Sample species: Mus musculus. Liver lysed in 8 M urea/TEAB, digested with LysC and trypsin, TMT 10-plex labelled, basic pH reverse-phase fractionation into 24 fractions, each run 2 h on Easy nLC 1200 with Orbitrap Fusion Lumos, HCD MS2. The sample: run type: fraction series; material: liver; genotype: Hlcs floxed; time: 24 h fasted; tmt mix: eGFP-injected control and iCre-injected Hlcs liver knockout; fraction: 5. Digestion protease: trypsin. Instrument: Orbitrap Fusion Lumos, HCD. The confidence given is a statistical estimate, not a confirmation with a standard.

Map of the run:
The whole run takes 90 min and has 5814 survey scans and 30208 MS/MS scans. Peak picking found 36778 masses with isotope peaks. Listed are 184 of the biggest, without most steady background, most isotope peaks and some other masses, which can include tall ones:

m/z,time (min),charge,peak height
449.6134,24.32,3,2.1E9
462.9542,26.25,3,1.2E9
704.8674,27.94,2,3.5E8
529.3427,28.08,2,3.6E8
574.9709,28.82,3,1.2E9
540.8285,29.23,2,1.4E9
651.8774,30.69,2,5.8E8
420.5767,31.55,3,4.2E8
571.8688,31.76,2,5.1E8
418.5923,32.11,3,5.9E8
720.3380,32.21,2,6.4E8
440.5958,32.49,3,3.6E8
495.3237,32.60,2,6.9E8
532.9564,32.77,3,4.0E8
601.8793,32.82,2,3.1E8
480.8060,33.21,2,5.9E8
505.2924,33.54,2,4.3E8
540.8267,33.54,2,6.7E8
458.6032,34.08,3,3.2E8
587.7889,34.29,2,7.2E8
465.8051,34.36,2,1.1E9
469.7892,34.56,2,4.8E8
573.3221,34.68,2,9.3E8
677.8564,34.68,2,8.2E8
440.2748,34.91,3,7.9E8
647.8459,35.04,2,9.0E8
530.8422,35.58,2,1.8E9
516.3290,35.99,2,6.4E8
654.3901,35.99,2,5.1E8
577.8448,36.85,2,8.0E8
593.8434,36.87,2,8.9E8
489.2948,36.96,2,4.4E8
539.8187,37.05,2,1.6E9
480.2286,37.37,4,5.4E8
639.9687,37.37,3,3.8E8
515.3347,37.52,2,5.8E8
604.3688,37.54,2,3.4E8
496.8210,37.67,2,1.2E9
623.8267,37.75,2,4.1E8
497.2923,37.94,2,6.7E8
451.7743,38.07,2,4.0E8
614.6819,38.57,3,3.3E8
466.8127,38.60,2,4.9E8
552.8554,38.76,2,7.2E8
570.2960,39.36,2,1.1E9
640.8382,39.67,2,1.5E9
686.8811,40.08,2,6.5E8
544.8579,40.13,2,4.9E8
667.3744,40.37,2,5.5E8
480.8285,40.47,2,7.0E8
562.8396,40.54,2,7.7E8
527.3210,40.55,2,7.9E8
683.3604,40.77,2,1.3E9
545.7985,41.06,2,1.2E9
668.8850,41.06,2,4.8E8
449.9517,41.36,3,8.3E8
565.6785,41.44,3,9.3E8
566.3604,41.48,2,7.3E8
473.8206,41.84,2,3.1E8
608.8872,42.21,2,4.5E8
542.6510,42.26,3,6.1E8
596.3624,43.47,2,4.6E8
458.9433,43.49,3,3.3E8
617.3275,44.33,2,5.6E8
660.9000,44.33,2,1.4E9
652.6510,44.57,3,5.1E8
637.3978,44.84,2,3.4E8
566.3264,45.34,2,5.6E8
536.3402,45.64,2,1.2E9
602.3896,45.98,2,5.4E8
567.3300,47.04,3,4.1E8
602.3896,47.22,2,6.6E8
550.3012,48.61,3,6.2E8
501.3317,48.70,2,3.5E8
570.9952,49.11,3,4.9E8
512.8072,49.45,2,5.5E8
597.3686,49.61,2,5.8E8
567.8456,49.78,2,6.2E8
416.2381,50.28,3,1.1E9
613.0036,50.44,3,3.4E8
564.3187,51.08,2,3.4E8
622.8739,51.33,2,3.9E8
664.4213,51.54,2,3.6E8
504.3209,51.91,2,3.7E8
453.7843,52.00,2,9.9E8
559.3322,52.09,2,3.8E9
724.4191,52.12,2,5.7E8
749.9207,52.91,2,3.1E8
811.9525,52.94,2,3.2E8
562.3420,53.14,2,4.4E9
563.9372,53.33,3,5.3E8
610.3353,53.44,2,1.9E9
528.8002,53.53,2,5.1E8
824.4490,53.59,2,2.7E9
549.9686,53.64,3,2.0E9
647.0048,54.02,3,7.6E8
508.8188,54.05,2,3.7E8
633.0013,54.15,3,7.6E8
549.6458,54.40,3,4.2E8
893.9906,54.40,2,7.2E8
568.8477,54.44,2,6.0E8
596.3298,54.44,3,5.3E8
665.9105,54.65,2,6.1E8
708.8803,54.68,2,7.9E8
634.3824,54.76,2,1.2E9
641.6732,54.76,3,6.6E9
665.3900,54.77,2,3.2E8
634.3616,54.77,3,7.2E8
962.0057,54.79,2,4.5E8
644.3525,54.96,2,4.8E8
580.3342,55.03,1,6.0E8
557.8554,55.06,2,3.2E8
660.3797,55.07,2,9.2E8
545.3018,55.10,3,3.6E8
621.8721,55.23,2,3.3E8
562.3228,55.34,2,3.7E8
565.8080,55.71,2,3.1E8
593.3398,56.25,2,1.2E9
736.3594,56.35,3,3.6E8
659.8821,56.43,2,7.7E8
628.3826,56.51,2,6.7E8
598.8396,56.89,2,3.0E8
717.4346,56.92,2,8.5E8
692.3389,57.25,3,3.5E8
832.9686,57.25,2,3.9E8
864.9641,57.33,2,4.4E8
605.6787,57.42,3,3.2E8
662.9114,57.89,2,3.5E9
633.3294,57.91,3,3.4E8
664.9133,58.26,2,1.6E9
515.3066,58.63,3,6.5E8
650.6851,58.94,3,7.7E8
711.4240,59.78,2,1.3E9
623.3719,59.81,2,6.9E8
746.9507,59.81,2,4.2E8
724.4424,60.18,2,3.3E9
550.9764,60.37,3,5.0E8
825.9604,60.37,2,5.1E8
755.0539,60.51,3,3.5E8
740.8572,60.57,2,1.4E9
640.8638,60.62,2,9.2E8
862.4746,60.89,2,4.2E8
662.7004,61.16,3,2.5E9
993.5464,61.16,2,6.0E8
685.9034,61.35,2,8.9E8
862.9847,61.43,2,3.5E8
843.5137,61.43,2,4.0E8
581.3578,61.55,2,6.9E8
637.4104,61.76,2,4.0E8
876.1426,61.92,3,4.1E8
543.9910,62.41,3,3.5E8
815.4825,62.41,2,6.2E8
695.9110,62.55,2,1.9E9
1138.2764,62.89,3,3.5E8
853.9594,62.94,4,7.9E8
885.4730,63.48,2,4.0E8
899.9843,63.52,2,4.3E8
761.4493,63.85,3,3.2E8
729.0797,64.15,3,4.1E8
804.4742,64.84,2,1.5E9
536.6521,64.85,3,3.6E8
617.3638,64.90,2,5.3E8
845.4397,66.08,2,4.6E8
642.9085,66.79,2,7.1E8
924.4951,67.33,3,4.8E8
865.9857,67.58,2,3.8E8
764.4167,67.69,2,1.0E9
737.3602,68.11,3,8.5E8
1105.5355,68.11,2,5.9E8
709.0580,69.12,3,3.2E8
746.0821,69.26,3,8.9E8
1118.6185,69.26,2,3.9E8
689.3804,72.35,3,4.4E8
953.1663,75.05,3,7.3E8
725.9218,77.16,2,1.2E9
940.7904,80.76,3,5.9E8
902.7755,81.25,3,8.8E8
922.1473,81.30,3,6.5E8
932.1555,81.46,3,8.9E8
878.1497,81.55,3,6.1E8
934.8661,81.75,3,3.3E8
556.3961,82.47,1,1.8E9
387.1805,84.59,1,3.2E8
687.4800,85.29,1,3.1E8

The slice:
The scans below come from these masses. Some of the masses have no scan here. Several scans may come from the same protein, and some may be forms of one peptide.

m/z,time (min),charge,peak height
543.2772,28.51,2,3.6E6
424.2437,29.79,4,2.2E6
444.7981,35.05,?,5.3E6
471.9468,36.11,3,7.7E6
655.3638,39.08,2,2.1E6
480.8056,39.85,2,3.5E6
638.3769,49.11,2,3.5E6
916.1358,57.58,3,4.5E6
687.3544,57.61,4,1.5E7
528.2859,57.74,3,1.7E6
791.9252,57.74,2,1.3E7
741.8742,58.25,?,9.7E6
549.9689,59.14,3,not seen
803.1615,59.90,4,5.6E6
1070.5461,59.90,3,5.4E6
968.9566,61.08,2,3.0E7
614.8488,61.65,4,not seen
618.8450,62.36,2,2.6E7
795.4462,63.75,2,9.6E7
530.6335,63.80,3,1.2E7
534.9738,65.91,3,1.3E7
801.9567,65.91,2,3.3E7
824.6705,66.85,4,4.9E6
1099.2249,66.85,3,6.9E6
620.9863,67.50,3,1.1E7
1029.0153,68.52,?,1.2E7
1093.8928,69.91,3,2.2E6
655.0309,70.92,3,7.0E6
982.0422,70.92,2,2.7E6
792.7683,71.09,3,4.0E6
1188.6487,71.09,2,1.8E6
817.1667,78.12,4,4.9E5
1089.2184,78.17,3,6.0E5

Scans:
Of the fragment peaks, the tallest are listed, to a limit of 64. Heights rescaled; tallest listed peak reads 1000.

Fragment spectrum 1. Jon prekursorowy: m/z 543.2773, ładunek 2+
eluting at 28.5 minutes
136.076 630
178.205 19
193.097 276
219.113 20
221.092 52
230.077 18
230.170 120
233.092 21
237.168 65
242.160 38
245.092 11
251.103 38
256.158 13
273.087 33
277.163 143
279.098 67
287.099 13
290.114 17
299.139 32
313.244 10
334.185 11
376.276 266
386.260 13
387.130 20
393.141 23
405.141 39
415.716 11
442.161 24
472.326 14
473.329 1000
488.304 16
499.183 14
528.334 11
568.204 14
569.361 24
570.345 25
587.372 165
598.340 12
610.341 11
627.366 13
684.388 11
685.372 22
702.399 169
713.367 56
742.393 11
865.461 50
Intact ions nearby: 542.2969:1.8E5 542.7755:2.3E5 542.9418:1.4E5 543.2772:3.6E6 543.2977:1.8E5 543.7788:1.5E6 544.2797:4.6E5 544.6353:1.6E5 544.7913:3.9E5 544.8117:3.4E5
Candidate: GYYDNPK[+229.1629], probability 99%
Matched peaks:
m/z 136.076: imm. Y
m/z 193.097: a2
m/z 221.092: b2
m/z 230.077: DN internal
m/z 230.170: cleaved tag
m/z 251.103: YD-CO internal
m/z 279.098: YD internal
m/z 376.276: y1
m/z 393.141: YDN internal
m/z 442.161: YYD internal
m/z 473.329: y2
m/z 499.183: b4
m/z 569.361: y3-H2O
m/z 570.345: y3-NH3
m/z 587.372: y3
m/z 684.388: y4-H2O
m/z 685.372: y4-NH3
m/z 702.399: y4
m/z 865.461: y5

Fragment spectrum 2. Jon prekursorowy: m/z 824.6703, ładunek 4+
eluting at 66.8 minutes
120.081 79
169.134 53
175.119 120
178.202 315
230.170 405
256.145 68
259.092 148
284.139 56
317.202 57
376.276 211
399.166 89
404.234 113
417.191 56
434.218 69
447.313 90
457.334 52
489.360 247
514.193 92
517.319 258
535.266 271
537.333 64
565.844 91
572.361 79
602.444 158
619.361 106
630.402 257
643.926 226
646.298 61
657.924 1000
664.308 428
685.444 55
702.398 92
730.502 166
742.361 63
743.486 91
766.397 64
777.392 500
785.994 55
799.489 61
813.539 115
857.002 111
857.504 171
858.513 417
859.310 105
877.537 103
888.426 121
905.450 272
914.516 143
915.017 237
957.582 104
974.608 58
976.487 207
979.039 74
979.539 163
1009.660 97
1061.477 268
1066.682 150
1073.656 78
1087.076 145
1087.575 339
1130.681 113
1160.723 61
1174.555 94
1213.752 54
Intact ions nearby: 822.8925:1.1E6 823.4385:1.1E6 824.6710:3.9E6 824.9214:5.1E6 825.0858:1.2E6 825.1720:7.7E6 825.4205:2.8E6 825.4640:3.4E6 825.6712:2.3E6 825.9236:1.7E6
Candidate: [+229.1629]-SSILLDVK[+229.1629]PWDDETDM[+15.9949]AQLETC[+57.0215]VR, probability 99%
Matched peaks:
m/z 175.119: y1
m/z 230.170: cleaved tag
m/z 256.145: PW-CO internal
m/z 284.139: PW internal
m/z 317.202: b1
m/z 399.166: PWD internal
m/z 404.234: b2
m/z 417.191: y3-NH3
m/z 434.218: y3
m/z 457.334: VK[+229.1629] internal
m/z 514.193: PWDD internal
m/z 517.319: b3
m/z 535.266: y4
m/z 572.361: DVK[+229.1629] internal
m/z 630.402: b4
m/z 646.298: y5-H2O
m/z 657.924: b8 2+
m/z 664.308: y5
m/z 685.444: LDVK[+229.1629] internal
m/z 743.486: b5
m/z 777.392: y6
m/z 799.489: b10 2+
m/z 857.002: b11 2+
m/z 857.504: b11 2+ isotope
m/z 858.513: b6
m/z 888.426: y7-NH3
m/z 905.450: y7
m/z 914.516: b12 2+
m/z 915.017: b12 2+ isotope
m/z 957.582: b7
m/z 976.487: y8
m/z 979.039: b13 2+
m/z 979.539: b13 2+ isotope
m/z 1087.076: b15 2+
m/z 1087.575: b15 2+ isotope
m/z 1174.555: y10-CH4SO

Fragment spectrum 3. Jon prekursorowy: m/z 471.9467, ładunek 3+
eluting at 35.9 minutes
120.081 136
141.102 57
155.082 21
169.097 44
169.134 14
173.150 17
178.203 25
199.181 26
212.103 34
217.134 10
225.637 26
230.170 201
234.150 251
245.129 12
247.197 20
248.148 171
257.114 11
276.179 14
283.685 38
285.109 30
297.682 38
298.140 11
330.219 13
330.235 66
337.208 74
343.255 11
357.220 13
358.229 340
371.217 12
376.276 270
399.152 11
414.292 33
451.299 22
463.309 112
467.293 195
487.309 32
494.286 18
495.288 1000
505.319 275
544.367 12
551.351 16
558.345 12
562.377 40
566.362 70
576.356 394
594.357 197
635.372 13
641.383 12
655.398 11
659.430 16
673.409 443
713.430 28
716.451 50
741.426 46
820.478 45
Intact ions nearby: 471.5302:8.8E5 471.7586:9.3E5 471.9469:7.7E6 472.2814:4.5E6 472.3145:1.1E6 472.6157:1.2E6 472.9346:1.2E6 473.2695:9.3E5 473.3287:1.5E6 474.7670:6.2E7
Candidate: [+229.1629]-QHVFPAEK[+229.1629], probability 99%
Matched peaks:
m/z 120.081: imm. F
m/z 141.102: PA-CO internal
m/z 169.097: PA internal
m/z 217.134: FP-CO internal
m/z 230.170: cleaved tag
m/z 245.129: FP internal
m/z 248.148: b2 2+
m/z 297.682: b3 2+
m/z 298.140: PAE internal
m/z 330.235: a1
m/z 337.208: y4 2+
m/z 358.229: b1
m/z 371.217: b4 2+
m/z 376.276: y1
m/z 467.293: a2
m/z 487.309: y2-H2O
m/z 495.288: b2
m/z 505.319: y2
m/z 558.345: y3-H2O
m/z 566.362: a3
m/z 576.356: y3
m/z 594.357: b3
m/z 655.398: y4-H2O
m/z 673.409: y4
m/z 713.430: a4
m/z 741.426: b4
m/z 820.478: y5

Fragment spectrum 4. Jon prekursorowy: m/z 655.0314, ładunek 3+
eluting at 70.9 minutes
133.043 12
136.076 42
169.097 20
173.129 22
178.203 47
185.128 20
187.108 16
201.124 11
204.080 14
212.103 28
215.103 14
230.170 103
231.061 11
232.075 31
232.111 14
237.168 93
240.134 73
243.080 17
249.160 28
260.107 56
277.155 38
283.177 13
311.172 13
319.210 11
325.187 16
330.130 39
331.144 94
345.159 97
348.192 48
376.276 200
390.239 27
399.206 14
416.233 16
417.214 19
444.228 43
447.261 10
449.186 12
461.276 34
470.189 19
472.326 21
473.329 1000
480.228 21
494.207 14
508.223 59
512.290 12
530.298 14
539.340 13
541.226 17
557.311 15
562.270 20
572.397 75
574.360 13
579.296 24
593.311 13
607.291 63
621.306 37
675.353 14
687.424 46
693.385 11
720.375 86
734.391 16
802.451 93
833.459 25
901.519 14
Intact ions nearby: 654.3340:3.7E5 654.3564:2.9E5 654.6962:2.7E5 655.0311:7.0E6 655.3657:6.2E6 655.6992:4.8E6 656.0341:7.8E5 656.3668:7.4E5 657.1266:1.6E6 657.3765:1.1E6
Candidate: VC[+57.0215]ALYILAGTVDDVPK[+229.1629], probability 99%
Matched peaks:
m/z 133.043: imm. C(cam)
m/z 136.076: imm. Y
m/z 173.129: TV-CO internal
m/z 185.128: AL internal
m/z 187.108: VD-CO internal
m/z 201.124: TV internal
m/z 204.080: C[+57.0215]A-CO internal
m/z 215.103: VD internal
m/z 230.170: cleaved tag
m/z 231.061: DD internal
m/z 232.075: C[+57.0215]A internal
m/z 232.111: a2
m/z 237.168: y2 2+
m/z 249.160: LY-CO internal
m/z 260.107: b2
m/z 277.155: LY internal
m/z 330.130: VDD internal
m/z 331.144: b3
m/z 345.159: C[+57.0215]AL internal
m/z 348.192: ALY internal
m/z 376.276: y1
m/z 390.239: LYI internal
m/z 416.233: a4
m/z 444.228: b4
m/z 461.276: ALYI internal
m/z 473.329: y2
m/z 508.223: C[+57.0215]ALY internal
m/z 530.298: y8 2+
m/z 572.397: y3
m/z 579.296: a5
m/z 607.291: b5
m/z 687.424: y4
m/z 720.375: b6
m/z 802.451: y5
m/z 833.459: b7
m/z 901.519: y6

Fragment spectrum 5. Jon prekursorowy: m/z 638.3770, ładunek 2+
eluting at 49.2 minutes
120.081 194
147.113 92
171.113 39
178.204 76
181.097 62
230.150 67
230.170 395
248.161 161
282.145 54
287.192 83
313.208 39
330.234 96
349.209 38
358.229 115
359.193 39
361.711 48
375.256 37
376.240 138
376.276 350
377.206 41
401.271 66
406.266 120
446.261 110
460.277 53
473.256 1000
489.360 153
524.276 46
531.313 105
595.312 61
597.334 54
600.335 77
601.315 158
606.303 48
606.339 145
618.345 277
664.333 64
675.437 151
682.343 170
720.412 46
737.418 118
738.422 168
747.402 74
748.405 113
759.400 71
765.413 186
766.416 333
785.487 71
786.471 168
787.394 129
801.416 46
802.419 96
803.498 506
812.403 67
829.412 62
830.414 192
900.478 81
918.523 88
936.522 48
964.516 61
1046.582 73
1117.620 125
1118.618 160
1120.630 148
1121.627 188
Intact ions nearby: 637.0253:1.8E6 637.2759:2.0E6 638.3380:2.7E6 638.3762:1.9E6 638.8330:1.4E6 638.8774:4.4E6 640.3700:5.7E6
Candidate: [+229.1629]-GAN[+0.9840]QWIK[+229.1629], probability 99%
Matched peaks:
m/z 230.170: cleaved tag
m/z 287.192: b1
m/z 330.234: a2
m/z 358.229: b2
m/z 376.276: y1
m/z 473.256: b3
m/z 489.360: y2
m/z 601.315: b4
m/z 675.437: y3
m/z 759.400: a5
m/z 785.487: y4-H2O
m/z 786.471: y4-NH3
m/z 787.394: b5
m/z 803.498: y4
m/z 900.478: b6
m/z 918.523: y5

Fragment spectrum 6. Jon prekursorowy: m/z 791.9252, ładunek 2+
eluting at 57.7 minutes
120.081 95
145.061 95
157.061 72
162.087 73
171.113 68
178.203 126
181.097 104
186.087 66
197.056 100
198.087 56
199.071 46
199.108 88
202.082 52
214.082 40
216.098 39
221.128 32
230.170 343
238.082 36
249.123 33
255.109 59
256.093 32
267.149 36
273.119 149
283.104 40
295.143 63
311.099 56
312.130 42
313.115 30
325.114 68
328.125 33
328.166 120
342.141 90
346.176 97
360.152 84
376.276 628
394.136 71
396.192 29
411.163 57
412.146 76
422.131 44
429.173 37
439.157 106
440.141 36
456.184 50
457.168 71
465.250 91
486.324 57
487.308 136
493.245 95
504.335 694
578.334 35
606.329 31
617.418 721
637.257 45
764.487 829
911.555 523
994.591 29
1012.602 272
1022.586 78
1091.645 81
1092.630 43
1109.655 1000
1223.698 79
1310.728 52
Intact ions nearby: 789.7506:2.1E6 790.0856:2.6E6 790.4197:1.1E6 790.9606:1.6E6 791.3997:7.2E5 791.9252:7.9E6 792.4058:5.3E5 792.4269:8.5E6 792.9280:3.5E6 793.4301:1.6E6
Candidate: SGQSNPTFFLQK[+229.1629], probability 99%
Matched peaks:
m/z 120.081: imm. F
m/z 145.061: b2
m/z 171.113: PT-CO internal
m/z 181.097: PT-H2O internal
m/z 186.087: GQ internal
m/z 198.087: QS-H2O internal
m/z 199.108: PT internal
m/z 202.082: SN internal
m/z 216.098: QS internal
m/z 221.128: TF-CO internal
m/z 230.170: cleaved tag
m/z 249.123: TF internal
m/z 255.109: b3-H2O
m/z 256.093: b3-NH3
m/z 267.149: FF-CO internal
m/z 273.119: b3
m/z 295.143: FF internal
m/z 328.166: PTF-H2O internal
m/z 342.141: b4-H2O
m/z 346.176: PTF internal
m/z 360.152: b4
m/z 376.276: y1
m/z 396.192: TFF internal
m/z 456.184: b5-H2O
m/z 457.168: b5-NH3
m/z 486.324: y2-H2O
m/z 487.308: y2-NH3
m/z 493.245: PTFF internal
m/z 504.335: y2
m/z 606.329: PTFFL internal
m/z 617.418: y3
m/z 764.487: y4
m/z 911.555: y5
m/z 994.591: y6-H2O
m/z 1012.602: y6
m/z 1091.645: y7-H2O
m/z 1092.630: y7-NH3
m/z 1109.655: y7
m/z 1223.698: y8
m/z 1310.728: y9

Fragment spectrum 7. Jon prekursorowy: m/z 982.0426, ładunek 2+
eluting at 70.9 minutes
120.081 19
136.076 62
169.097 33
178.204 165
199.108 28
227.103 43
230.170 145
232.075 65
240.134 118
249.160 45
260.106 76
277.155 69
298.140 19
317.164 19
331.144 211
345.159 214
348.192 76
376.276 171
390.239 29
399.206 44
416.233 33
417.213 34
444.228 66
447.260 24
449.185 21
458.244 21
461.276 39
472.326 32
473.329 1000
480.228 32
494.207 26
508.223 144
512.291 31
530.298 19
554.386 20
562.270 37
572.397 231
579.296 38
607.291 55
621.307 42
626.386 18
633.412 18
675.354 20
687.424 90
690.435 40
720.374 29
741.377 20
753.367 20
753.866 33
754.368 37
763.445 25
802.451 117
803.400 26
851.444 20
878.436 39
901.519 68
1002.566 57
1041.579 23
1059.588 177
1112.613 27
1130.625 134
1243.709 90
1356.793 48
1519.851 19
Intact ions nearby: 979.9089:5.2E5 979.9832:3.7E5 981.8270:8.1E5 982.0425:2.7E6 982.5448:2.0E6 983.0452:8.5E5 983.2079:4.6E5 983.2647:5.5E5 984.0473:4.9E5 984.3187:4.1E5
The same neutral mass as scan 4, in a different charge state and at about the same time. Shared peaks include that scan's b6, y1, y2, y3, y4, y5, y6 and y8 2+.
Candidate: VC[+57.0215]ALYILAGTVDDVPK[+229.1629], probability 99%
Matched peaks:
m/z 136.076: imm. Y
m/z 230.170: cleaved tag
m/z 232.075: C[+57.0215]A internal
m/z 249.160: LY-CO internal
m/z 260.106: b2
m/z 277.155: LY internal
m/z 331.144: b3
m/z 345.159: C[+57.0215]AL internal
m/z 348.192: ALY internal
m/z 376.276: y1
m/z 390.239: LYI internal
m/z 416.233: a4
m/z 444.228: b4
m/z 461.276: ALYI internal
m/z 473.329: y2
m/z 508.223: C[+57.0215]ALY internal
m/z 530.298: y8 2+
m/z 554.386: y3-H2O
m/z 572.397: y3
m/z 579.296: a5
m/z 607.291: b5
m/z 687.424: y4
m/z 720.374: b6
m/z 802.451: y5
m/z 901.519: y6
m/z 1002.566: y7
m/z 1041.579: y8-H2O
m/z 1059.588: y8
m/z 1112.613: y9-H2O
m/z 1130.625: y9
m/z 1243.709: y10
m/z 1356.793: y11
m/z 1519.851: y12

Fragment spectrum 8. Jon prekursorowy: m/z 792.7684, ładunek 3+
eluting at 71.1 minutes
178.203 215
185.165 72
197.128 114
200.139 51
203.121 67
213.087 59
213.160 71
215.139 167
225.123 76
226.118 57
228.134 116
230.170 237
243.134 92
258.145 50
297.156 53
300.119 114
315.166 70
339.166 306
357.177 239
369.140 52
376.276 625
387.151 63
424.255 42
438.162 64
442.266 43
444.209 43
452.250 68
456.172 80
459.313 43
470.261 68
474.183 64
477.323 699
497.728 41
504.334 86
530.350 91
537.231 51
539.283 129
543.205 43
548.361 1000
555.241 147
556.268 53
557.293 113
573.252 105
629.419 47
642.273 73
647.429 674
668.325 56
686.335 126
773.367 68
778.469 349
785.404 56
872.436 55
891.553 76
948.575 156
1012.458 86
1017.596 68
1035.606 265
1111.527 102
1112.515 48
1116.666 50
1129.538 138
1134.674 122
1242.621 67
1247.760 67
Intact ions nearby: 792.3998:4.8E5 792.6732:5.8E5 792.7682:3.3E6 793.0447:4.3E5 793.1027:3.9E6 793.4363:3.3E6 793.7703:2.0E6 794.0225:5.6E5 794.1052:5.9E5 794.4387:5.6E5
Candidate: EINLSPDSSSVIVSGLMVATK[+229.1629], probability 99%
Matched peaks:
m/z 185.165: VI-CO internal
m/z 200.139: IN-CO internal
m/z 213.087: PD internal
m/z 213.160: VI internal
m/z 215.139: a2
m/z 225.123: b2-H2O
m/z 228.134: IN internal
m/z 230.170: cleaved tag
m/z 243.134: b2
m/z 258.145: SGL internal
m/z 297.156: NLS-H2O internal
m/z 300.119: SPD internal
m/z 315.166: NLS internal
m/z 339.166: b3-H2O
m/z 357.177: b3
m/z 376.276: y1
m/z 387.151: SPDS internal
m/z 442.266: a4
m/z 452.250: b4-H2O
m/z 459.313: y2-H2O
m/z 470.261: b4
m/z 474.183: PDSSS internal
m/z 477.323: y2
m/z 530.350: y3-H2O
m/z 539.283: b5-H2O
m/z 548.361: y3
m/z 557.293: b5
m/z 573.252: PDSSSV internal
m/z 629.419: y4-H2O
m/z 647.429: y4
m/z 778.469: y5
m/z 891.553: y6
m/z 948.575: y7
m/z 1012.458: b10-H2O
m/z 1017.596: y8-H2O
m/z 1035.606: y8
m/z 1111.527: b11-H2O
m/z 1112.515: b11-NH3
m/z 1116.666: y9-H2O
m/z 1129.538: b11
m/z 1134.674: y9
m/z 1242.621: b12
m/z 1247.760: y10

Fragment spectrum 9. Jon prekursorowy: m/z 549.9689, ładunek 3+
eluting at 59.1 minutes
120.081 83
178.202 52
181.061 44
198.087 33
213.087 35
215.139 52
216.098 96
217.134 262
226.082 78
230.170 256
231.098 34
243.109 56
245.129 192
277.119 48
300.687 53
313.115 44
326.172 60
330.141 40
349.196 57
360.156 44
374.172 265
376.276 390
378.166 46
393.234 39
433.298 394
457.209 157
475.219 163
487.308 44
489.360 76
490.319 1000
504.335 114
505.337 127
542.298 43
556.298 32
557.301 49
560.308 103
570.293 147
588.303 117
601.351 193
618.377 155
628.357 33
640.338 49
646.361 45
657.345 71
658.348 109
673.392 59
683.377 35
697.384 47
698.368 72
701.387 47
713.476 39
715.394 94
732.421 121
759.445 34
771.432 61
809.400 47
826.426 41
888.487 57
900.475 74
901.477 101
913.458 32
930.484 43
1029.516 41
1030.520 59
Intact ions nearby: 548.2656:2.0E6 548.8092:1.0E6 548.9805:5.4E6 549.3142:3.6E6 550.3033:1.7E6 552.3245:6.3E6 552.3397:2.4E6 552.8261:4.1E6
Candidate: unassigned

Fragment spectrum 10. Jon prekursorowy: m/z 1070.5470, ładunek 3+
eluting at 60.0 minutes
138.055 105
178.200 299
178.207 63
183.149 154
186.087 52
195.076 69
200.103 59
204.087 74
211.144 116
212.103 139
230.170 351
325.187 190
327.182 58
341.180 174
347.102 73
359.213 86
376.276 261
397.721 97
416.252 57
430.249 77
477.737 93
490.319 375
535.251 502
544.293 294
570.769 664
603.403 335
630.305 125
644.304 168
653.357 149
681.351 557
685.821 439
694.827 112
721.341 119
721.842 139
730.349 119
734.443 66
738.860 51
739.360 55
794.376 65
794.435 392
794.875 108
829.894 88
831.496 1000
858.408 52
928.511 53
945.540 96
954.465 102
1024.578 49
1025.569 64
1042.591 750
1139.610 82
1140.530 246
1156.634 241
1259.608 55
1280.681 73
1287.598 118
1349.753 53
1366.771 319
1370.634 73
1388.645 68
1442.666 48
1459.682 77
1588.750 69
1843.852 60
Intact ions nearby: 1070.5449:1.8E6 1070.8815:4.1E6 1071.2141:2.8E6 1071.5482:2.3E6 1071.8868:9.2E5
Candidate: [+229.1629]-EANHLC[+57.0215]DAFTAQAGQPINPNPMLNK[+229.1629], probability 99%
Matched peaks:
m/z 183.149: PI-CO internal
m/z 186.087: AN internal
m/z 200.103: AQ internal
m/z 211.144: PI internal
m/z 212.103: NP internal
m/z 230.170: cleaved tag
m/z 325.187: PIN internal
m/z 341.180: b4 2+
m/z 347.102: C[+57.0215]DA internal
m/z 359.213: b1
m/z 376.276: y1
m/z 397.721: b5 2+
m/z 416.252: y5 2+
m/z 430.249: b2
m/z 477.737: b6 2+
m/z 490.319: y2
m/z 535.251: b7 2+
m/z 544.293: b3
m/z 570.769: b8 2+
m/z 603.403: y3
m/z 644.304: b9 2+
m/z 653.357: a4
m/z 681.351: b4
m/z 685.821: b10-H2O 2+
m/z 694.827: b10 2+
m/z 721.341: b11-H2O 2+
m/z 721.842: b11-H2O 2+ isotope
m/z 730.349: b11 2+
m/z 734.443: y4
m/z 794.376: b12 2+
m/z 794.435: b5
m/z 794.875: b12 2+ isotope
m/z 829.894: b13 2+
m/z 831.496: y5
m/z 858.408: b14 2+
m/z 928.511: y6-NH3
m/z 945.540: y6
m/z 954.465: b6
m/z 1025.569: y7-NH3
m/z 1042.591: y7
m/z 1139.610: y8-NH3
m/z 1140.530: b8
m/z 1156.634: y8
m/z 1259.608: a9
m/z 1287.598: b9
m/z 1349.753: y10-NH3
m/z 1366.771: y10
m/z 1370.634: b10-H2O
m/z 1388.645: b10
m/z 1442.666: b11-NH3
m/z 1459.682: b11
m/z 1843.852: b15

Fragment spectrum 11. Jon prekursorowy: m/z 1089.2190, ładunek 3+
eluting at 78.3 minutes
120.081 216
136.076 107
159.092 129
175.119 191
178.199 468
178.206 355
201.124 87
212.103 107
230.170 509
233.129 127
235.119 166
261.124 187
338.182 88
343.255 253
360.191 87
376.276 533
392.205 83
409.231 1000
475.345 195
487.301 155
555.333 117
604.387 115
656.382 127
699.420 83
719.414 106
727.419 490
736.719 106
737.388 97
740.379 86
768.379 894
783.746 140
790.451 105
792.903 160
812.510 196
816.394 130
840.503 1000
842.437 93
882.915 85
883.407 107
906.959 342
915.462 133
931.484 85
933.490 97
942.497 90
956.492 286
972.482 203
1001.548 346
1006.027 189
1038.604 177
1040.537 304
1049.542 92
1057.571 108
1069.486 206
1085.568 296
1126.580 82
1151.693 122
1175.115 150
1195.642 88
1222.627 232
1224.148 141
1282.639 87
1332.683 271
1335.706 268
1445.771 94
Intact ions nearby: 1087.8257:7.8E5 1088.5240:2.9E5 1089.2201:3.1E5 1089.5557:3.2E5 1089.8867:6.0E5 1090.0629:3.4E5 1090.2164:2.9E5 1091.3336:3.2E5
Candidate: [+229.1629]-LPDTALPTLQN[+0.9840]GTAVM[+15.9949]DLVWDPFDPHR, probability 85%; anything else, probability 15%
Matched peaks:
m/z 120.081: imm. F
m/z 159.092: imm. W
m/z 175.119: y1
m/z 230.170: cleaved tag
m/z 343.255: b1
m/z 392.205: y3-NH3
m/z 409.231: y3
m/z 555.333: b3
m/z 656.382: b4
m/z 699.420: a5
m/z 727.419: b5
m/z 768.379: y6
m/z 812.510: a6
m/z 840.503: b6
m/z 883.407: y7
m/z 1038.604: b8
m/z 1069.486: y8
m/z 1151.693: b9

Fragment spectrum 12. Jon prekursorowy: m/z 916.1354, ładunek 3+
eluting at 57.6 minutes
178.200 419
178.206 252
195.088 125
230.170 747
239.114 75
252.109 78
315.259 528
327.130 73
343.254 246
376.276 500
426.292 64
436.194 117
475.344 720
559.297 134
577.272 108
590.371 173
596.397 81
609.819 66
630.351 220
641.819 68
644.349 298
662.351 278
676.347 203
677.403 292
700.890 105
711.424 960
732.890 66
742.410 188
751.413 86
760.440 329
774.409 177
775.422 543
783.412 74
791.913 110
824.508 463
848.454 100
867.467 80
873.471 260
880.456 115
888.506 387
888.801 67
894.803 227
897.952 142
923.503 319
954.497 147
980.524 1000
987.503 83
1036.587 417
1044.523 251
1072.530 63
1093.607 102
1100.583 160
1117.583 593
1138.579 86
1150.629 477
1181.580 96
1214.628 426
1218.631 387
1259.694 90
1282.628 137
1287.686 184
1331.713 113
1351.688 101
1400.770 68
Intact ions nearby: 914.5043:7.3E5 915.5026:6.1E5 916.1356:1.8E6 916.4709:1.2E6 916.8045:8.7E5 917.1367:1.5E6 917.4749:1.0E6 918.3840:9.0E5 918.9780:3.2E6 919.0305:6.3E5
Candidate: [+229.1629]-IM[+15.9949]GLDLPDGGHLTHGYM[+15.9949]SDVK[+229.1629], probability 99%
Matched peaks:
m/z 230.170: cleaved tag
m/z 252.109: GGH internal
m/z 315.259: a1
m/z 327.130: PDGG internal
m/z 343.254: b1
m/z 376.276: y1
m/z 426.292: b2-CH4SO
m/z 475.344: y2
m/z 577.272: PDGGHL internal
m/z 590.371: y3
m/z 596.397: b4-CH4SO
m/z 609.819: y9-CH4SO 2+
m/z 641.819: y9 2+
m/z 676.347: b11 2+
m/z 677.403: y4
m/z 711.424: b5-CH4SO
m/z 732.890: b12 2+
m/z 760.440: y5-CH4SO
m/z 774.409: b13-H2O 2+
m/z 775.422: b5
m/z 783.412: b13 2+
m/z 824.508: b6-CH4SO
m/z 880.456: b15 2+
m/z 888.506: b6
m/z 894.803: precursor-CH4SO 3+
m/z 923.503: y6-CH4SO
m/z 980.524: y7-CH4SO
m/z 987.503: y6
m/z 1036.587: b8-CH4SO
m/z 1044.523: y7
m/z 1093.607: b9-CH4SO
m/z 1100.583: b8
m/z 1117.583: y8-CH4SO
m/z 1150.629: b10-CH4SO
m/z 1181.580: y8
m/z 1214.628: b10
m/z 1218.631: y9-CH4SO
m/z 1282.628: y9
m/z 1287.686: b11-CH4SO
m/z 1331.713: y10-CH4SO
m/z 1351.688: b11
m/z 1400.770: b12-CH4SO

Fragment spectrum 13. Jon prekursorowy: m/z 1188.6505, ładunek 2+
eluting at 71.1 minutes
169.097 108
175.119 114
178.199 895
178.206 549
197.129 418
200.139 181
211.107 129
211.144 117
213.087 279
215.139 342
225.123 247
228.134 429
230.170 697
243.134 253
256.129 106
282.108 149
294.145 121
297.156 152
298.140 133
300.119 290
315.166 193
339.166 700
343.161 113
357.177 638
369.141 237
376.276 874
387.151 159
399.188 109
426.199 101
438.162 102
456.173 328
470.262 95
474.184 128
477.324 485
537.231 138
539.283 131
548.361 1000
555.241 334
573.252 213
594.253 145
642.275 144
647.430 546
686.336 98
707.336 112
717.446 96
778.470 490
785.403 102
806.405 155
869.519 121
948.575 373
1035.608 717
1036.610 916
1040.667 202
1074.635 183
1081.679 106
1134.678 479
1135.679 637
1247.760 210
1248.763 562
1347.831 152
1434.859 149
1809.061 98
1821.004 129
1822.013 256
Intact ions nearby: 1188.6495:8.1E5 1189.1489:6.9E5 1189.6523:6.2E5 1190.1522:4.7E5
Same neutral mass as scan 8, at another charge and at about the same time. Shared peaks include that scan's y2, y3, y4, y5, y7, y8, y9 and y10.
Candidate: EINLSPDSSSVIVSGLMVATK[+229.1629], probability 99%
Matched peaks:
m/z 200.139: IN-CO internal
m/z 213.087: PD internal
m/z 215.139: a2
m/z 225.123: b2-H2O
m/z 228.134: IN internal
m/z 230.170: cleaved tag
m/z 243.134: b2
m/z 282.108: SPD-H2O internal
m/z 297.156: NLS-H2O internal
m/z 300.119: SPD internal
m/z 315.166: NLS internal
m/z 339.166: b3-H2O
m/z 357.177: b3
m/z 376.276: y1
m/z 387.151: SPDS internal
m/z 470.262: b4
m/z 474.184: PDSSS internal
m/z 477.324: y2
m/z 539.283: b5-H2O
m/z 548.361: y3
m/z 573.252: PDSSSV internal
m/z 647.430: y4
m/z 778.470: y5
m/z 948.575: y7
m/z 1035.608: y8
m/z 1036.610: y8 isotope
m/z 1134.678: y9
m/z 1135.679: y9 isotope
m/z 1247.760: y10

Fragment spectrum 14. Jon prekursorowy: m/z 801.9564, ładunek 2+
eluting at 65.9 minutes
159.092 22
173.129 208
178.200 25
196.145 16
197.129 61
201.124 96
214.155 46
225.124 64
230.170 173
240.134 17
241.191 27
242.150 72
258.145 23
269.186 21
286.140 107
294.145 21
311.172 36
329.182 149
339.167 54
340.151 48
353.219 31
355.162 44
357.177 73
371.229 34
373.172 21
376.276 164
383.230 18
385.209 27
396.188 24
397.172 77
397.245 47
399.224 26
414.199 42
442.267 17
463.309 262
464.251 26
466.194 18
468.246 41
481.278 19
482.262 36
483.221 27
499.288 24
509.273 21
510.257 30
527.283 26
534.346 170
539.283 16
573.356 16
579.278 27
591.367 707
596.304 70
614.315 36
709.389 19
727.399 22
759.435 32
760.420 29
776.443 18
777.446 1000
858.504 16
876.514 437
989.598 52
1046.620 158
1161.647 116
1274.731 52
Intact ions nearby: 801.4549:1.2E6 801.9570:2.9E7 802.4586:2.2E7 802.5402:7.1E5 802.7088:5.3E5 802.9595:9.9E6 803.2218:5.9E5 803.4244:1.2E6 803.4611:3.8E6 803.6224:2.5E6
Candidate: SIQLDGLVWGASK[+229.1629], probability 99%
Matched peaks:
m/z 159.092: imm. W
m/z 173.129: a2
m/z 201.124: b2
m/z 214.155: IQ-CO internal
m/z 230.170: cleaved tag
m/z 242.150: IQ internal
m/z 286.140: LDG internal
m/z 311.172: b3-H2O
m/z 329.182: b3
m/z 357.177: QLD internal
m/z 376.276: y1
m/z 385.209: DGLV internal
m/z 399.224: LDGL internal
m/z 414.199: QLDG internal
m/z 442.267: b4
m/z 463.309: y2
m/z 534.346: y3
m/z 539.283: b5-H2O
m/z 573.356: y4-H2O
m/z 591.367: y4
m/z 596.304: b6-H2O
m/z 614.315: b6
m/z 709.389: b7-H2O
m/z 727.399: b7
m/z 759.435: y5-H2O
m/z 760.420: y5-NH3
m/z 777.446: y5
m/z 858.504: y6-H2O
m/z 876.514: y6
m/z 989.598: y7
m/z 1046.620: y8
m/z 1161.647: y9
m/z 1274.731: y10

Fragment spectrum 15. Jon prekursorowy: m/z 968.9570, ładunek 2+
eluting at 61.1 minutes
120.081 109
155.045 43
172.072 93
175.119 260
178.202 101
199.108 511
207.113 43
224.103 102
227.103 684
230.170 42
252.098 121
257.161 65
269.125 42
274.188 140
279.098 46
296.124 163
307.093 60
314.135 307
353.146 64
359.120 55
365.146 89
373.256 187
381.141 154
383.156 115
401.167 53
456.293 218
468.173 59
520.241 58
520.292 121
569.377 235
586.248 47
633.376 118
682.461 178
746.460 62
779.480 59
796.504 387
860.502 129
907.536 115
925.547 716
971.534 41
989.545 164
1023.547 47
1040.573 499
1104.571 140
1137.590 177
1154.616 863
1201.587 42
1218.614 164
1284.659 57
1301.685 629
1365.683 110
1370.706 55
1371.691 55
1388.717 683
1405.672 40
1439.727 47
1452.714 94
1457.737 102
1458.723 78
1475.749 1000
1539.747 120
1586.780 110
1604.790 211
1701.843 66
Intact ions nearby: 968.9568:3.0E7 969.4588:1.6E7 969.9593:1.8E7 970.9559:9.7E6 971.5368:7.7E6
Candidate: GNPESSFNDENLLM[+15.9949]VVR, probability 99%
Matched peaks:
m/z 120.081: imm. F
m/z 155.045: b2-NH3
m/z 172.072: b2
m/z 175.119: y1
m/z 252.098: b3-NH3
m/z 257.161: y2-NH3
m/z 269.125: b3
m/z 274.188: y2
m/z 296.124: PES-H2O internal
m/z 314.135: PES internal
m/z 359.120: NDE internal
m/z 373.256: y3
m/z 381.141: b4-NH3
m/z 401.167: PESS internal
m/z 456.293: y4-CH4SO
m/z 468.173: b5-NH3
m/z 520.292: y4
m/z 569.377: y5-CH4SO
m/z 633.376: y5
m/z 682.461: y6-CH4SO
m/z 746.460: y6
m/z 796.504: y7-CH4SO
m/z 860.502: y7
m/z 925.547: y8-CH4SO
m/z 971.534: y8-H2O
m/z 989.545: y8
m/z 1040.573: y9-CH4SO
m/z 1104.571: y9
m/z 1154.616: y10-CH4SO
m/z 1201.587: y10-NH3
m/z 1218.614: y10
m/z 1301.685: y11-CH4SO
m/z 1365.683: y11
m/z 1388.717: y12-CH4SO
m/z 1452.714: y12
m/z 1475.749: y13-CH4SO
m/z 1539.747: y13
m/z 1604.790: y14-CH4SO
m/z 1701.843: y15-CH4SO

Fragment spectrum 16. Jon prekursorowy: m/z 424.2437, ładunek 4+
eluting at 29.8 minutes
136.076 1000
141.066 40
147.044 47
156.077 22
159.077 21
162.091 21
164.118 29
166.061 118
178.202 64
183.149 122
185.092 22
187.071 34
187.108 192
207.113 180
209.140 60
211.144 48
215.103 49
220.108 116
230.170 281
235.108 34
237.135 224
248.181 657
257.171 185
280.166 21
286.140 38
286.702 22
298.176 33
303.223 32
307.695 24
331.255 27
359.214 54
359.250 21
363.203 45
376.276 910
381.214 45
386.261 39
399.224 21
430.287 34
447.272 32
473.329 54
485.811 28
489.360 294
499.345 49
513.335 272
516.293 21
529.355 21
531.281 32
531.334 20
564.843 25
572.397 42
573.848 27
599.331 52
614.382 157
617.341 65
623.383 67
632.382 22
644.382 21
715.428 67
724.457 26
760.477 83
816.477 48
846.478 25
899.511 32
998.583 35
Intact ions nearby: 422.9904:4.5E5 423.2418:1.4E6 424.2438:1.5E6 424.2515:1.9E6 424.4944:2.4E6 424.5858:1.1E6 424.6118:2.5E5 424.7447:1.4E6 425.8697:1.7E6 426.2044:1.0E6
Candidate: [+229.1629]-YADVVTTTTHK[+229.1629], probability 98%
Matched peaks:
m/z 136.076: imm. Y
m/z 159.077: AD-CO internal
m/z 187.071: AD internal
m/z 187.108: DV-CO internal
m/z 215.103: DV internal
m/z 230.170: cleaved tag
m/z 257.171: y2 2+
m/z 286.140: ADV internal
m/z 307.695: y3 2+
m/z 359.250: y1-NH3
m/z 376.276: y1
m/z 513.335: y2
m/z 614.382: y3
m/z 715.428: y4
m/z 816.477: y5
m/z 899.511: y6-H2O
m/z 998.583: y7-H2O

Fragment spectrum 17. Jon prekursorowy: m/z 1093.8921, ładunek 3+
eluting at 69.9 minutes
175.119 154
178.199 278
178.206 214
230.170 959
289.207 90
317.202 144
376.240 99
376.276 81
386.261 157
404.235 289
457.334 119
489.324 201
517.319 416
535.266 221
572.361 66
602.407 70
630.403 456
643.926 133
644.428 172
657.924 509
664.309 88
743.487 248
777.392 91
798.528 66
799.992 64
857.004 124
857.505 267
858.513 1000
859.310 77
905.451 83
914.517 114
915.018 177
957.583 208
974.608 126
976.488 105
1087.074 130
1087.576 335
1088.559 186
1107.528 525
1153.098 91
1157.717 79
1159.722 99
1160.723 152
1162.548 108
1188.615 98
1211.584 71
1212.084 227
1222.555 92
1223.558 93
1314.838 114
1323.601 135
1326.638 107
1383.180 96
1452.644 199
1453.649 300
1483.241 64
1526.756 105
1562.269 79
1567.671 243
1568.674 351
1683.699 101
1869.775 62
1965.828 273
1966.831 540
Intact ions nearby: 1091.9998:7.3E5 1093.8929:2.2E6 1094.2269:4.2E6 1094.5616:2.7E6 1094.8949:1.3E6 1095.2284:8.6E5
Relative to scan 2, this peptide measures about 16.00 Da lighter. The peaks in common include that scan's b12 2+, b15 2+, y1, y4, y5, y6, y7 and y8.
Candidate: [+229.1629]-SSILLDVK[+229.1629]PWDDETDMAQLETC[+57.0215]VR, probability 99%
Matched peaks:
m/z 175.119: y1
m/z 230.170: cleaved tag
m/z 289.207: a1
m/z 317.202: b1
m/z 376.240: a2
m/z 404.235: b2
m/z 457.334: VK[+229.1629] internal
m/z 489.324: a3
m/z 517.319: b3
m/z 535.266: y4
m/z 572.361: DVK[+229.1629] internal
m/z 602.407: a4
m/z 630.403: b4
m/z 657.924: b8 2+
m/z 664.309: y5
m/z 743.487: b5
m/z 777.392: y6
m/z 857.004: b11 2+
m/z 858.513: b6
m/z 905.451: y7
m/z 914.517: b12 2+
m/z 915.018: b12 2+ isotope
m/z 957.583: b7
m/z 976.488: y8
m/z 1087.074: b15 2+
m/z 1087.576: b15 2+ isotope
m/z 1107.528: y9
m/z 1211.584: y18 2+
m/z 1222.555: y10
m/z 1223.558: y10 isotope
m/z 1314.838: b8
m/z 1323.601: y11
m/z 1452.644: y12
m/z 1453.649: y12 isotope
m/z 1567.671: y13
m/z 1568.674: y13 isotope
m/z 1965.828: y16
m/z 1966.831: y16 isotope

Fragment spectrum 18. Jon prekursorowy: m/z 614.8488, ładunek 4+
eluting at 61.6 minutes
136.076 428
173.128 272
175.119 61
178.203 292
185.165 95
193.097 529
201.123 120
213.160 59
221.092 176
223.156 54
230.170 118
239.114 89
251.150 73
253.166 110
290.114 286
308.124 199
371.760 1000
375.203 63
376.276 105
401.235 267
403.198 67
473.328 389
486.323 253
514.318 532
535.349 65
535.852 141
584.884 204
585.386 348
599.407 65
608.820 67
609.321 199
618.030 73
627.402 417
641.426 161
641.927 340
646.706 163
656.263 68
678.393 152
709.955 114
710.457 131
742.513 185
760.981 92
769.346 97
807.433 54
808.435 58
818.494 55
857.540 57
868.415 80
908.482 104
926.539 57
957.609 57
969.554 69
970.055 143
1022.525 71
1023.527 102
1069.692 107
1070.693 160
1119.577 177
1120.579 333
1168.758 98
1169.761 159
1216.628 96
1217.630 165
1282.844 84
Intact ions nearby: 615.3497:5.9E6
Candidate: GYSLVSGGTDTHLVLVDLRPK[+229.1629], probability 99%
Matched peaks:
m/z 136.076: imm. Y
m/z 193.097: a2
m/z 221.092: b2
m/z 230.170: cleaved tag
m/z 290.114: b3-H2O
m/z 308.124: b3
m/z 371.760: y4 2+
m/z 376.276: y1
m/z 403.198: b4-H2O
m/z 473.328: y2
m/z 535.349: y7 2+
m/z 584.884: y8 2+
m/z 641.426: y9 2+
m/z 709.955: y10 2+
m/z 710.457: y10 2+ isotope
m/z 742.513: y4
m/z 857.540: y5
m/z 1069.692: y7
m/z 1168.758: y8

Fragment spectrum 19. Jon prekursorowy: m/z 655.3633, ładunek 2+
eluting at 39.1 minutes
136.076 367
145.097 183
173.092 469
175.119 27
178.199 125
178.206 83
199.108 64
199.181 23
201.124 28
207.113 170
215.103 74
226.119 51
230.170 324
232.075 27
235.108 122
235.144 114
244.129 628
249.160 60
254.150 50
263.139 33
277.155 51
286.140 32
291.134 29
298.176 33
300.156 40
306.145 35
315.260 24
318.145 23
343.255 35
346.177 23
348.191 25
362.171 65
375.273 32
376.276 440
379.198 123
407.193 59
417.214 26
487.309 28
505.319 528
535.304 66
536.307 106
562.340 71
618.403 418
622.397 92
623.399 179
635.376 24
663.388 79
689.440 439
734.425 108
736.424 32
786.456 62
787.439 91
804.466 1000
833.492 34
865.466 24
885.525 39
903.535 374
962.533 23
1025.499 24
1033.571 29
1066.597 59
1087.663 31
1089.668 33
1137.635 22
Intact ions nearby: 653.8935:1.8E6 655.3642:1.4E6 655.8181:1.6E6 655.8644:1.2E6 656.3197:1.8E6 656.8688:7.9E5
Candidate: YLAEVATGEK[+229.1629], probability 99%
Matched peaks:
m/z 136.076: imm. Y
m/z 230.170: cleaved tag
m/z 249.160: a2
m/z 277.155: b2
m/z 300.156: AEV internal
m/z 348.191: b3
m/z 376.276: y1
m/z 487.309: y2-H2O
m/z 505.319: y2
m/z 562.340: y3
m/z 663.388: y4
m/z 734.425: y5
m/z 833.492: y6
m/z 962.533: y7
m/z 1033.571: y8

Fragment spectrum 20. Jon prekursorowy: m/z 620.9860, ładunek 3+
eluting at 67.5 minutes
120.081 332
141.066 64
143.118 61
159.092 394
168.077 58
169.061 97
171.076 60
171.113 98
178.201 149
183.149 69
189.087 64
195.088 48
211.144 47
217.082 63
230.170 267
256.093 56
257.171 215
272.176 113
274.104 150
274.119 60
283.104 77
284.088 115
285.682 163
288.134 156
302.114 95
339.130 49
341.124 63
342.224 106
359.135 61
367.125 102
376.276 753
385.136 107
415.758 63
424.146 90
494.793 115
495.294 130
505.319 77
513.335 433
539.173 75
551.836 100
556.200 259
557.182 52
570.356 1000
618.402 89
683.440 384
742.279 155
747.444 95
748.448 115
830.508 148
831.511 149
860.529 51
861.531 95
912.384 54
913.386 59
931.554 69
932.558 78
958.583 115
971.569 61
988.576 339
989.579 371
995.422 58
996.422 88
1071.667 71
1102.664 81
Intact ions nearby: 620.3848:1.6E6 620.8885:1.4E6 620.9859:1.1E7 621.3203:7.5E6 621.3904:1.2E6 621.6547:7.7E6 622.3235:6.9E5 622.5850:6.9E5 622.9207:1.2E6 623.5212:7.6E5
Candidate: QGDTGDWIGTFLGHK[+229.1629], probability 99%
Matched peaks:
m/z 120.081: imm. F
m/z 143.118: IG-CO internal
m/z 159.092: imm. W
m/z 168.077: b2-H2O
m/z 169.061: b2-NH3
m/z 171.113: IG internal
m/z 189.087: DT-CO internal
m/z 195.088: GH internal
m/z 217.082: DT internal
m/z 230.170: cleaved tag
m/z 256.093: GDT-H2O internal
m/z 257.171: y2 2+
m/z 274.104: GDT internal
m/z 274.119: DW-CO internal
m/z 283.104: b3-H2O
m/z 284.088: b3-NH3
m/z 285.682: y3 2+
m/z 302.114: DW internal
m/z 342.224: y4 2+
m/z 359.135: GDW internal
m/z 376.276: y1
m/z 385.136: b4-NH3
m/z 415.758: y5 2+
m/z 494.793: y7 2+
m/z 495.294: y7 2+ isotope
m/z 513.335: y2
m/z 556.200: b6-H2O
m/z 557.182: b6-NH3
m/z 570.356: y3
m/z 683.440: y4
m/z 742.279: b7-H2O
m/z 830.508: y5
m/z 831.511: y5 isotope
m/z 912.384: b9-H2O
m/z 913.386: b9-H2O isotope
m/z 931.554: y6
m/z 932.558: y6 isotope
m/z 988.576: y7
m/z 989.579: y7 isotope

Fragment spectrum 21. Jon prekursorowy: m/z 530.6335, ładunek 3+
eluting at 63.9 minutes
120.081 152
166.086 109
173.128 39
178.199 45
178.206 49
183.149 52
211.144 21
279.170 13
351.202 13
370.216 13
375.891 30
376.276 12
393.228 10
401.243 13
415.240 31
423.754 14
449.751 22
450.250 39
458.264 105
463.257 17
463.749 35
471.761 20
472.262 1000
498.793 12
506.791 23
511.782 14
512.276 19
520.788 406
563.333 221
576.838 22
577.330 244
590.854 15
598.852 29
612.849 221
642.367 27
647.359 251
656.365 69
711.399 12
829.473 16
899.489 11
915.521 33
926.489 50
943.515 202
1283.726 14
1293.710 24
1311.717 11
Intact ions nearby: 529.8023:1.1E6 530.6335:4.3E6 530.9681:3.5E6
Candidate: [+229.1629]-GRPTSTNPIASIF, probability 99%
Matched peaks:
m/z 120.081: imm. F
m/z 166.086: y1
m/z 183.149: PI-CO internal
m/z 211.144: PI internal
m/z 279.170: y2
m/z 415.240: b6 2+
m/z 463.257: b7-H2O 2+
m/z 463.749: b7-NH3 2+
m/z 472.262: b7 2+
m/z 511.782: b8-H2O 2+
m/z 512.276: b8-NH3 2+
m/z 520.788: b8 2+
m/z 577.330: b9 2+
m/z 612.849: b10 2+
m/z 647.359: b11-H2O 2+
m/z 656.365: b11 2+
m/z 711.399: b5-NH3
m/z 829.473: b6
m/z 915.521: a7
m/z 926.489: b7-NH3
m/z 943.515: b7
m/z 1283.726: a11
m/z 1293.710: b11-H2O
m/z 1311.717: b11

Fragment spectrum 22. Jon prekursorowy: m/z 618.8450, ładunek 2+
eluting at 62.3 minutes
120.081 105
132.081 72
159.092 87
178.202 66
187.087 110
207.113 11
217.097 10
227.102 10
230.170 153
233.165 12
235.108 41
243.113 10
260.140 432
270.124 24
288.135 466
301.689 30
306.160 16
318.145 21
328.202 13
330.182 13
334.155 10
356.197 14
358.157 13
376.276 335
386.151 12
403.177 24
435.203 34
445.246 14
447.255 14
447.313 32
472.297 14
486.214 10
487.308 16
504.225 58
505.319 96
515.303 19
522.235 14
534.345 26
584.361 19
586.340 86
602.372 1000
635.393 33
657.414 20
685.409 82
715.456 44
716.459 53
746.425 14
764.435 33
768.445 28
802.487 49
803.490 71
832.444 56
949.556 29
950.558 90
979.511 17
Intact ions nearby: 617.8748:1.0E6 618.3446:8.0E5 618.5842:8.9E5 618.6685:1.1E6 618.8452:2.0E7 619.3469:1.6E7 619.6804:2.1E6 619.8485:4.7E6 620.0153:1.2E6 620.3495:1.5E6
Candidate: TWFSIPEK[+229.1629], probability 99%
Matched peaks:
m/z 120.081: imm. F
m/z 159.092: imm. W
m/z 207.113: FS-CO internal
m/z 217.097: FS-H2O internal
m/z 227.102: PE internal
m/z 230.170: cleaved tag
m/z 235.108: FS internal
m/z 260.140: a2
m/z 270.124: b2-H2O
m/z 288.135: b2
m/z 306.160: WF-CO internal
m/z 334.155: WF internal
m/z 376.276: y1
m/z 435.203: b3
m/z 445.246: FSIP internal
m/z 487.308: y2-H2O
m/z 504.225: b4-H2O
m/z 505.319: y2
m/z 522.235: b4
m/z 584.361: y3-H2O
m/z 602.372: y3
m/z 715.456: y4
m/z 802.487: y5
m/z 949.556: y6

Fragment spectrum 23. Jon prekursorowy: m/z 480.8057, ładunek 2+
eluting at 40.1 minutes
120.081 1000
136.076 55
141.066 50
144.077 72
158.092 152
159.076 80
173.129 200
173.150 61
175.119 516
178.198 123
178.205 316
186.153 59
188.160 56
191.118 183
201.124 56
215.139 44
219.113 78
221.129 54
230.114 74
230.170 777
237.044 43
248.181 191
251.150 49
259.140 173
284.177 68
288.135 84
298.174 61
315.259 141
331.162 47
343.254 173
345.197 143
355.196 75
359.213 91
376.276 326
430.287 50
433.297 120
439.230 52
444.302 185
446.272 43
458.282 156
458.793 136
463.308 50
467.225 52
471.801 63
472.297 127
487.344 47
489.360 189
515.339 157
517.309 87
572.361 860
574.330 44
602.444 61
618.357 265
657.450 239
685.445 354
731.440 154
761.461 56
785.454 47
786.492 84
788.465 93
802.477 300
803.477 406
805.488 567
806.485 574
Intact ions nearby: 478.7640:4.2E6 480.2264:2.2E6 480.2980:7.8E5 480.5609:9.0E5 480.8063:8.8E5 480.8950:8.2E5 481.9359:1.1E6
Candidate: [+229.1629]-LTAGLTR, probability 99%
Matched peaks:
m/z 158.092: y1-NH3
m/z 175.119: y1
m/z 230.114: TAG internal
m/z 230.170: cleaved tag
m/z 259.140: y2-NH3
m/z 315.259: a1
m/z 343.254: b1
m/z 444.302: b2
m/z 446.272: y4
m/z 471.801: precursor-H2O 2+
m/z 472.297: precursor-NH3 2+
m/z 487.344: a3
m/z 515.339: b3
m/z 517.309: y5
m/z 572.361: b4
m/z 618.357: y6
m/z 657.450: a5
m/z 685.445: b5
m/z 786.492: b6

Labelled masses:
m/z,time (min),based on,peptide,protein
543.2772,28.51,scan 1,GYYDNPK[+229.1629],Mlec
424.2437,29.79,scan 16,[+229.1629]-YADVVTTTTHK[+229.1629],Shmt2
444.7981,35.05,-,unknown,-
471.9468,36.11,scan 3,[+229.1629]-QHVFPAEK[+229.1629],Acad11
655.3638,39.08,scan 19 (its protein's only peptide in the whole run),YLAEVATGEK[+229.1629],Ywhag (rests on one peptide)
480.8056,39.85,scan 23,[+229.1629]-LTAGLTR,Fn1
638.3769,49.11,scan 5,[+229.1629]-GAN[+0.9840]QWIK[+229.1629],Pdha1
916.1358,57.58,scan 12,[+229.1629]-IM[+15.9949]GLDLPDGGHLTHGYM[+15.9949]SDVK[+229.1629],Shmt2
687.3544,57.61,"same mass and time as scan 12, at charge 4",[+229.1629]-IM[+15.9949]GLDLPDGGHLTHGYM[+15.9949]SDVK[+229.1629],Shmt2
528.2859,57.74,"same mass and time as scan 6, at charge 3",SGQSNPTFFLQK[+229.1629],Acad11
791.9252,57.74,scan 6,SGQSNPTFFLQK[+229.1629],Acad11
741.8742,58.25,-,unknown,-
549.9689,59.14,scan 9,unknown,-
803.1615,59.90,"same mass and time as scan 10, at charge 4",[+229.1629]-EANHLC[+57.0215]DAFTAQAGQPINPNPMLNK[+229.1629],Cyp2d9
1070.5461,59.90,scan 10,[+229.1629]-EANHLC[+57.0215]DAFTAQAGQPINPNPMLNK[+229.1629],Cyp2d9
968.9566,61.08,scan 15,GNPESSFNDENLLM[+15.9949]VVR,Cyp2d9
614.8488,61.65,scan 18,GYSLVSGGTDTHLVLVDLRPK[+229.1629],Shmt2
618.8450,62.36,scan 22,TWFSIPEK[+229.1629],Dhfr
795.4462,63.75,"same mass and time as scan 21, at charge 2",[+229.1629]-GRPTSTNPIASIF,Idh2
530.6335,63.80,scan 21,[+229.1629]-GRPTSTNPIASIF,Idh2
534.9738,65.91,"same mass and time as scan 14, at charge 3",SIQLDGLVWGASK[+229.1629],Eef1d
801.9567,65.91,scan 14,SIQLDGLVWGASK[+229.1629],Eef1d
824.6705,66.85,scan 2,[+229.1629]-SSILLDVK[+229.1629]PWDDETDM[+15.9949]AQLETC[+57.0215]VR,Eef1d
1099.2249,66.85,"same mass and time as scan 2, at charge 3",[+229.1629]-SSILLDVK[+229.1629]PWDDETDM[+15.9949]AQLETC[+57.0215]VR,Eef1d
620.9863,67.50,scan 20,QGDTGDWIGTFLGHK[+229.1629],Strap
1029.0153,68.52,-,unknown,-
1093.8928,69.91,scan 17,[+229.1629]-SSILLDVK[+229.1629]PWDDETDMAQLETC[+57.0215]VR,Eef1d
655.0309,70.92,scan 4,VC[+57.0215]ALYILAGTVDDVPK[+229.1629],Mlec
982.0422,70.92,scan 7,VC[+57.0215]ALYILAGTVDDVPK[+229.1629],Mlec
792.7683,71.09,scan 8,EINLSPDSSSVIVSGLMVATK[+229.1629],Fn1
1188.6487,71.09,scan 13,EINLSPDSSSVIVSGLMVATK[+229.1629],Fn1
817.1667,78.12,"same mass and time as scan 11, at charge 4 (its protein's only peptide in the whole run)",[+229.1629]-LPDTALPTLQN[+0.9840]GTAVM[+15.9949]DLVWDPFDPHR,Coro7 (rests on one peptide)
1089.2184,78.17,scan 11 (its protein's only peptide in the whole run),[+229.1629]-LPDTALPTLQN[+0.9840]GTAVM[+15.9949]DLVWDPFDPHR,Coro7 (rests on one peptide)

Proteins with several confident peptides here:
- Scans 1, 4 and 7: 2 peptides of Malectin (Mlec, Q6ZQI3). These scans cover residues 197-219 of its 291 residues.
- Scans 2, 14 and 17: 2 peptides of Elongation factor 1-delta (Eef1d, P57776). These scans cover residues 196-232 of its 281 residues.
- Scans 3 and 6: 2 peptides of Acyl-CoA dehydrogenase family member 11 (Acad11, Q80XL6). These scans cover residues 49-60 and 391-398 of its 779 residues.
- Scans 8, 13 and 23: 2 peptides of Fibronectin (Fn1, P11276). These scans cover residues 1028-1034 and 1857-1877 of its 2477 residues.
- Scans 10 and 15: 2 peptides of Cytochrome P450 2D9 (Cyp2d9, P11714). These scans cover residues 159-183 and 287-303 of its 504 residues.
- Scans 12, 16 and 18: 3 peptides of Serine hydroxymethyltransferase, mitochondrial (Shmt2, Q9CZN7). These scans cover residues 161-181, 270-280 and 369-389 of its 504 residues.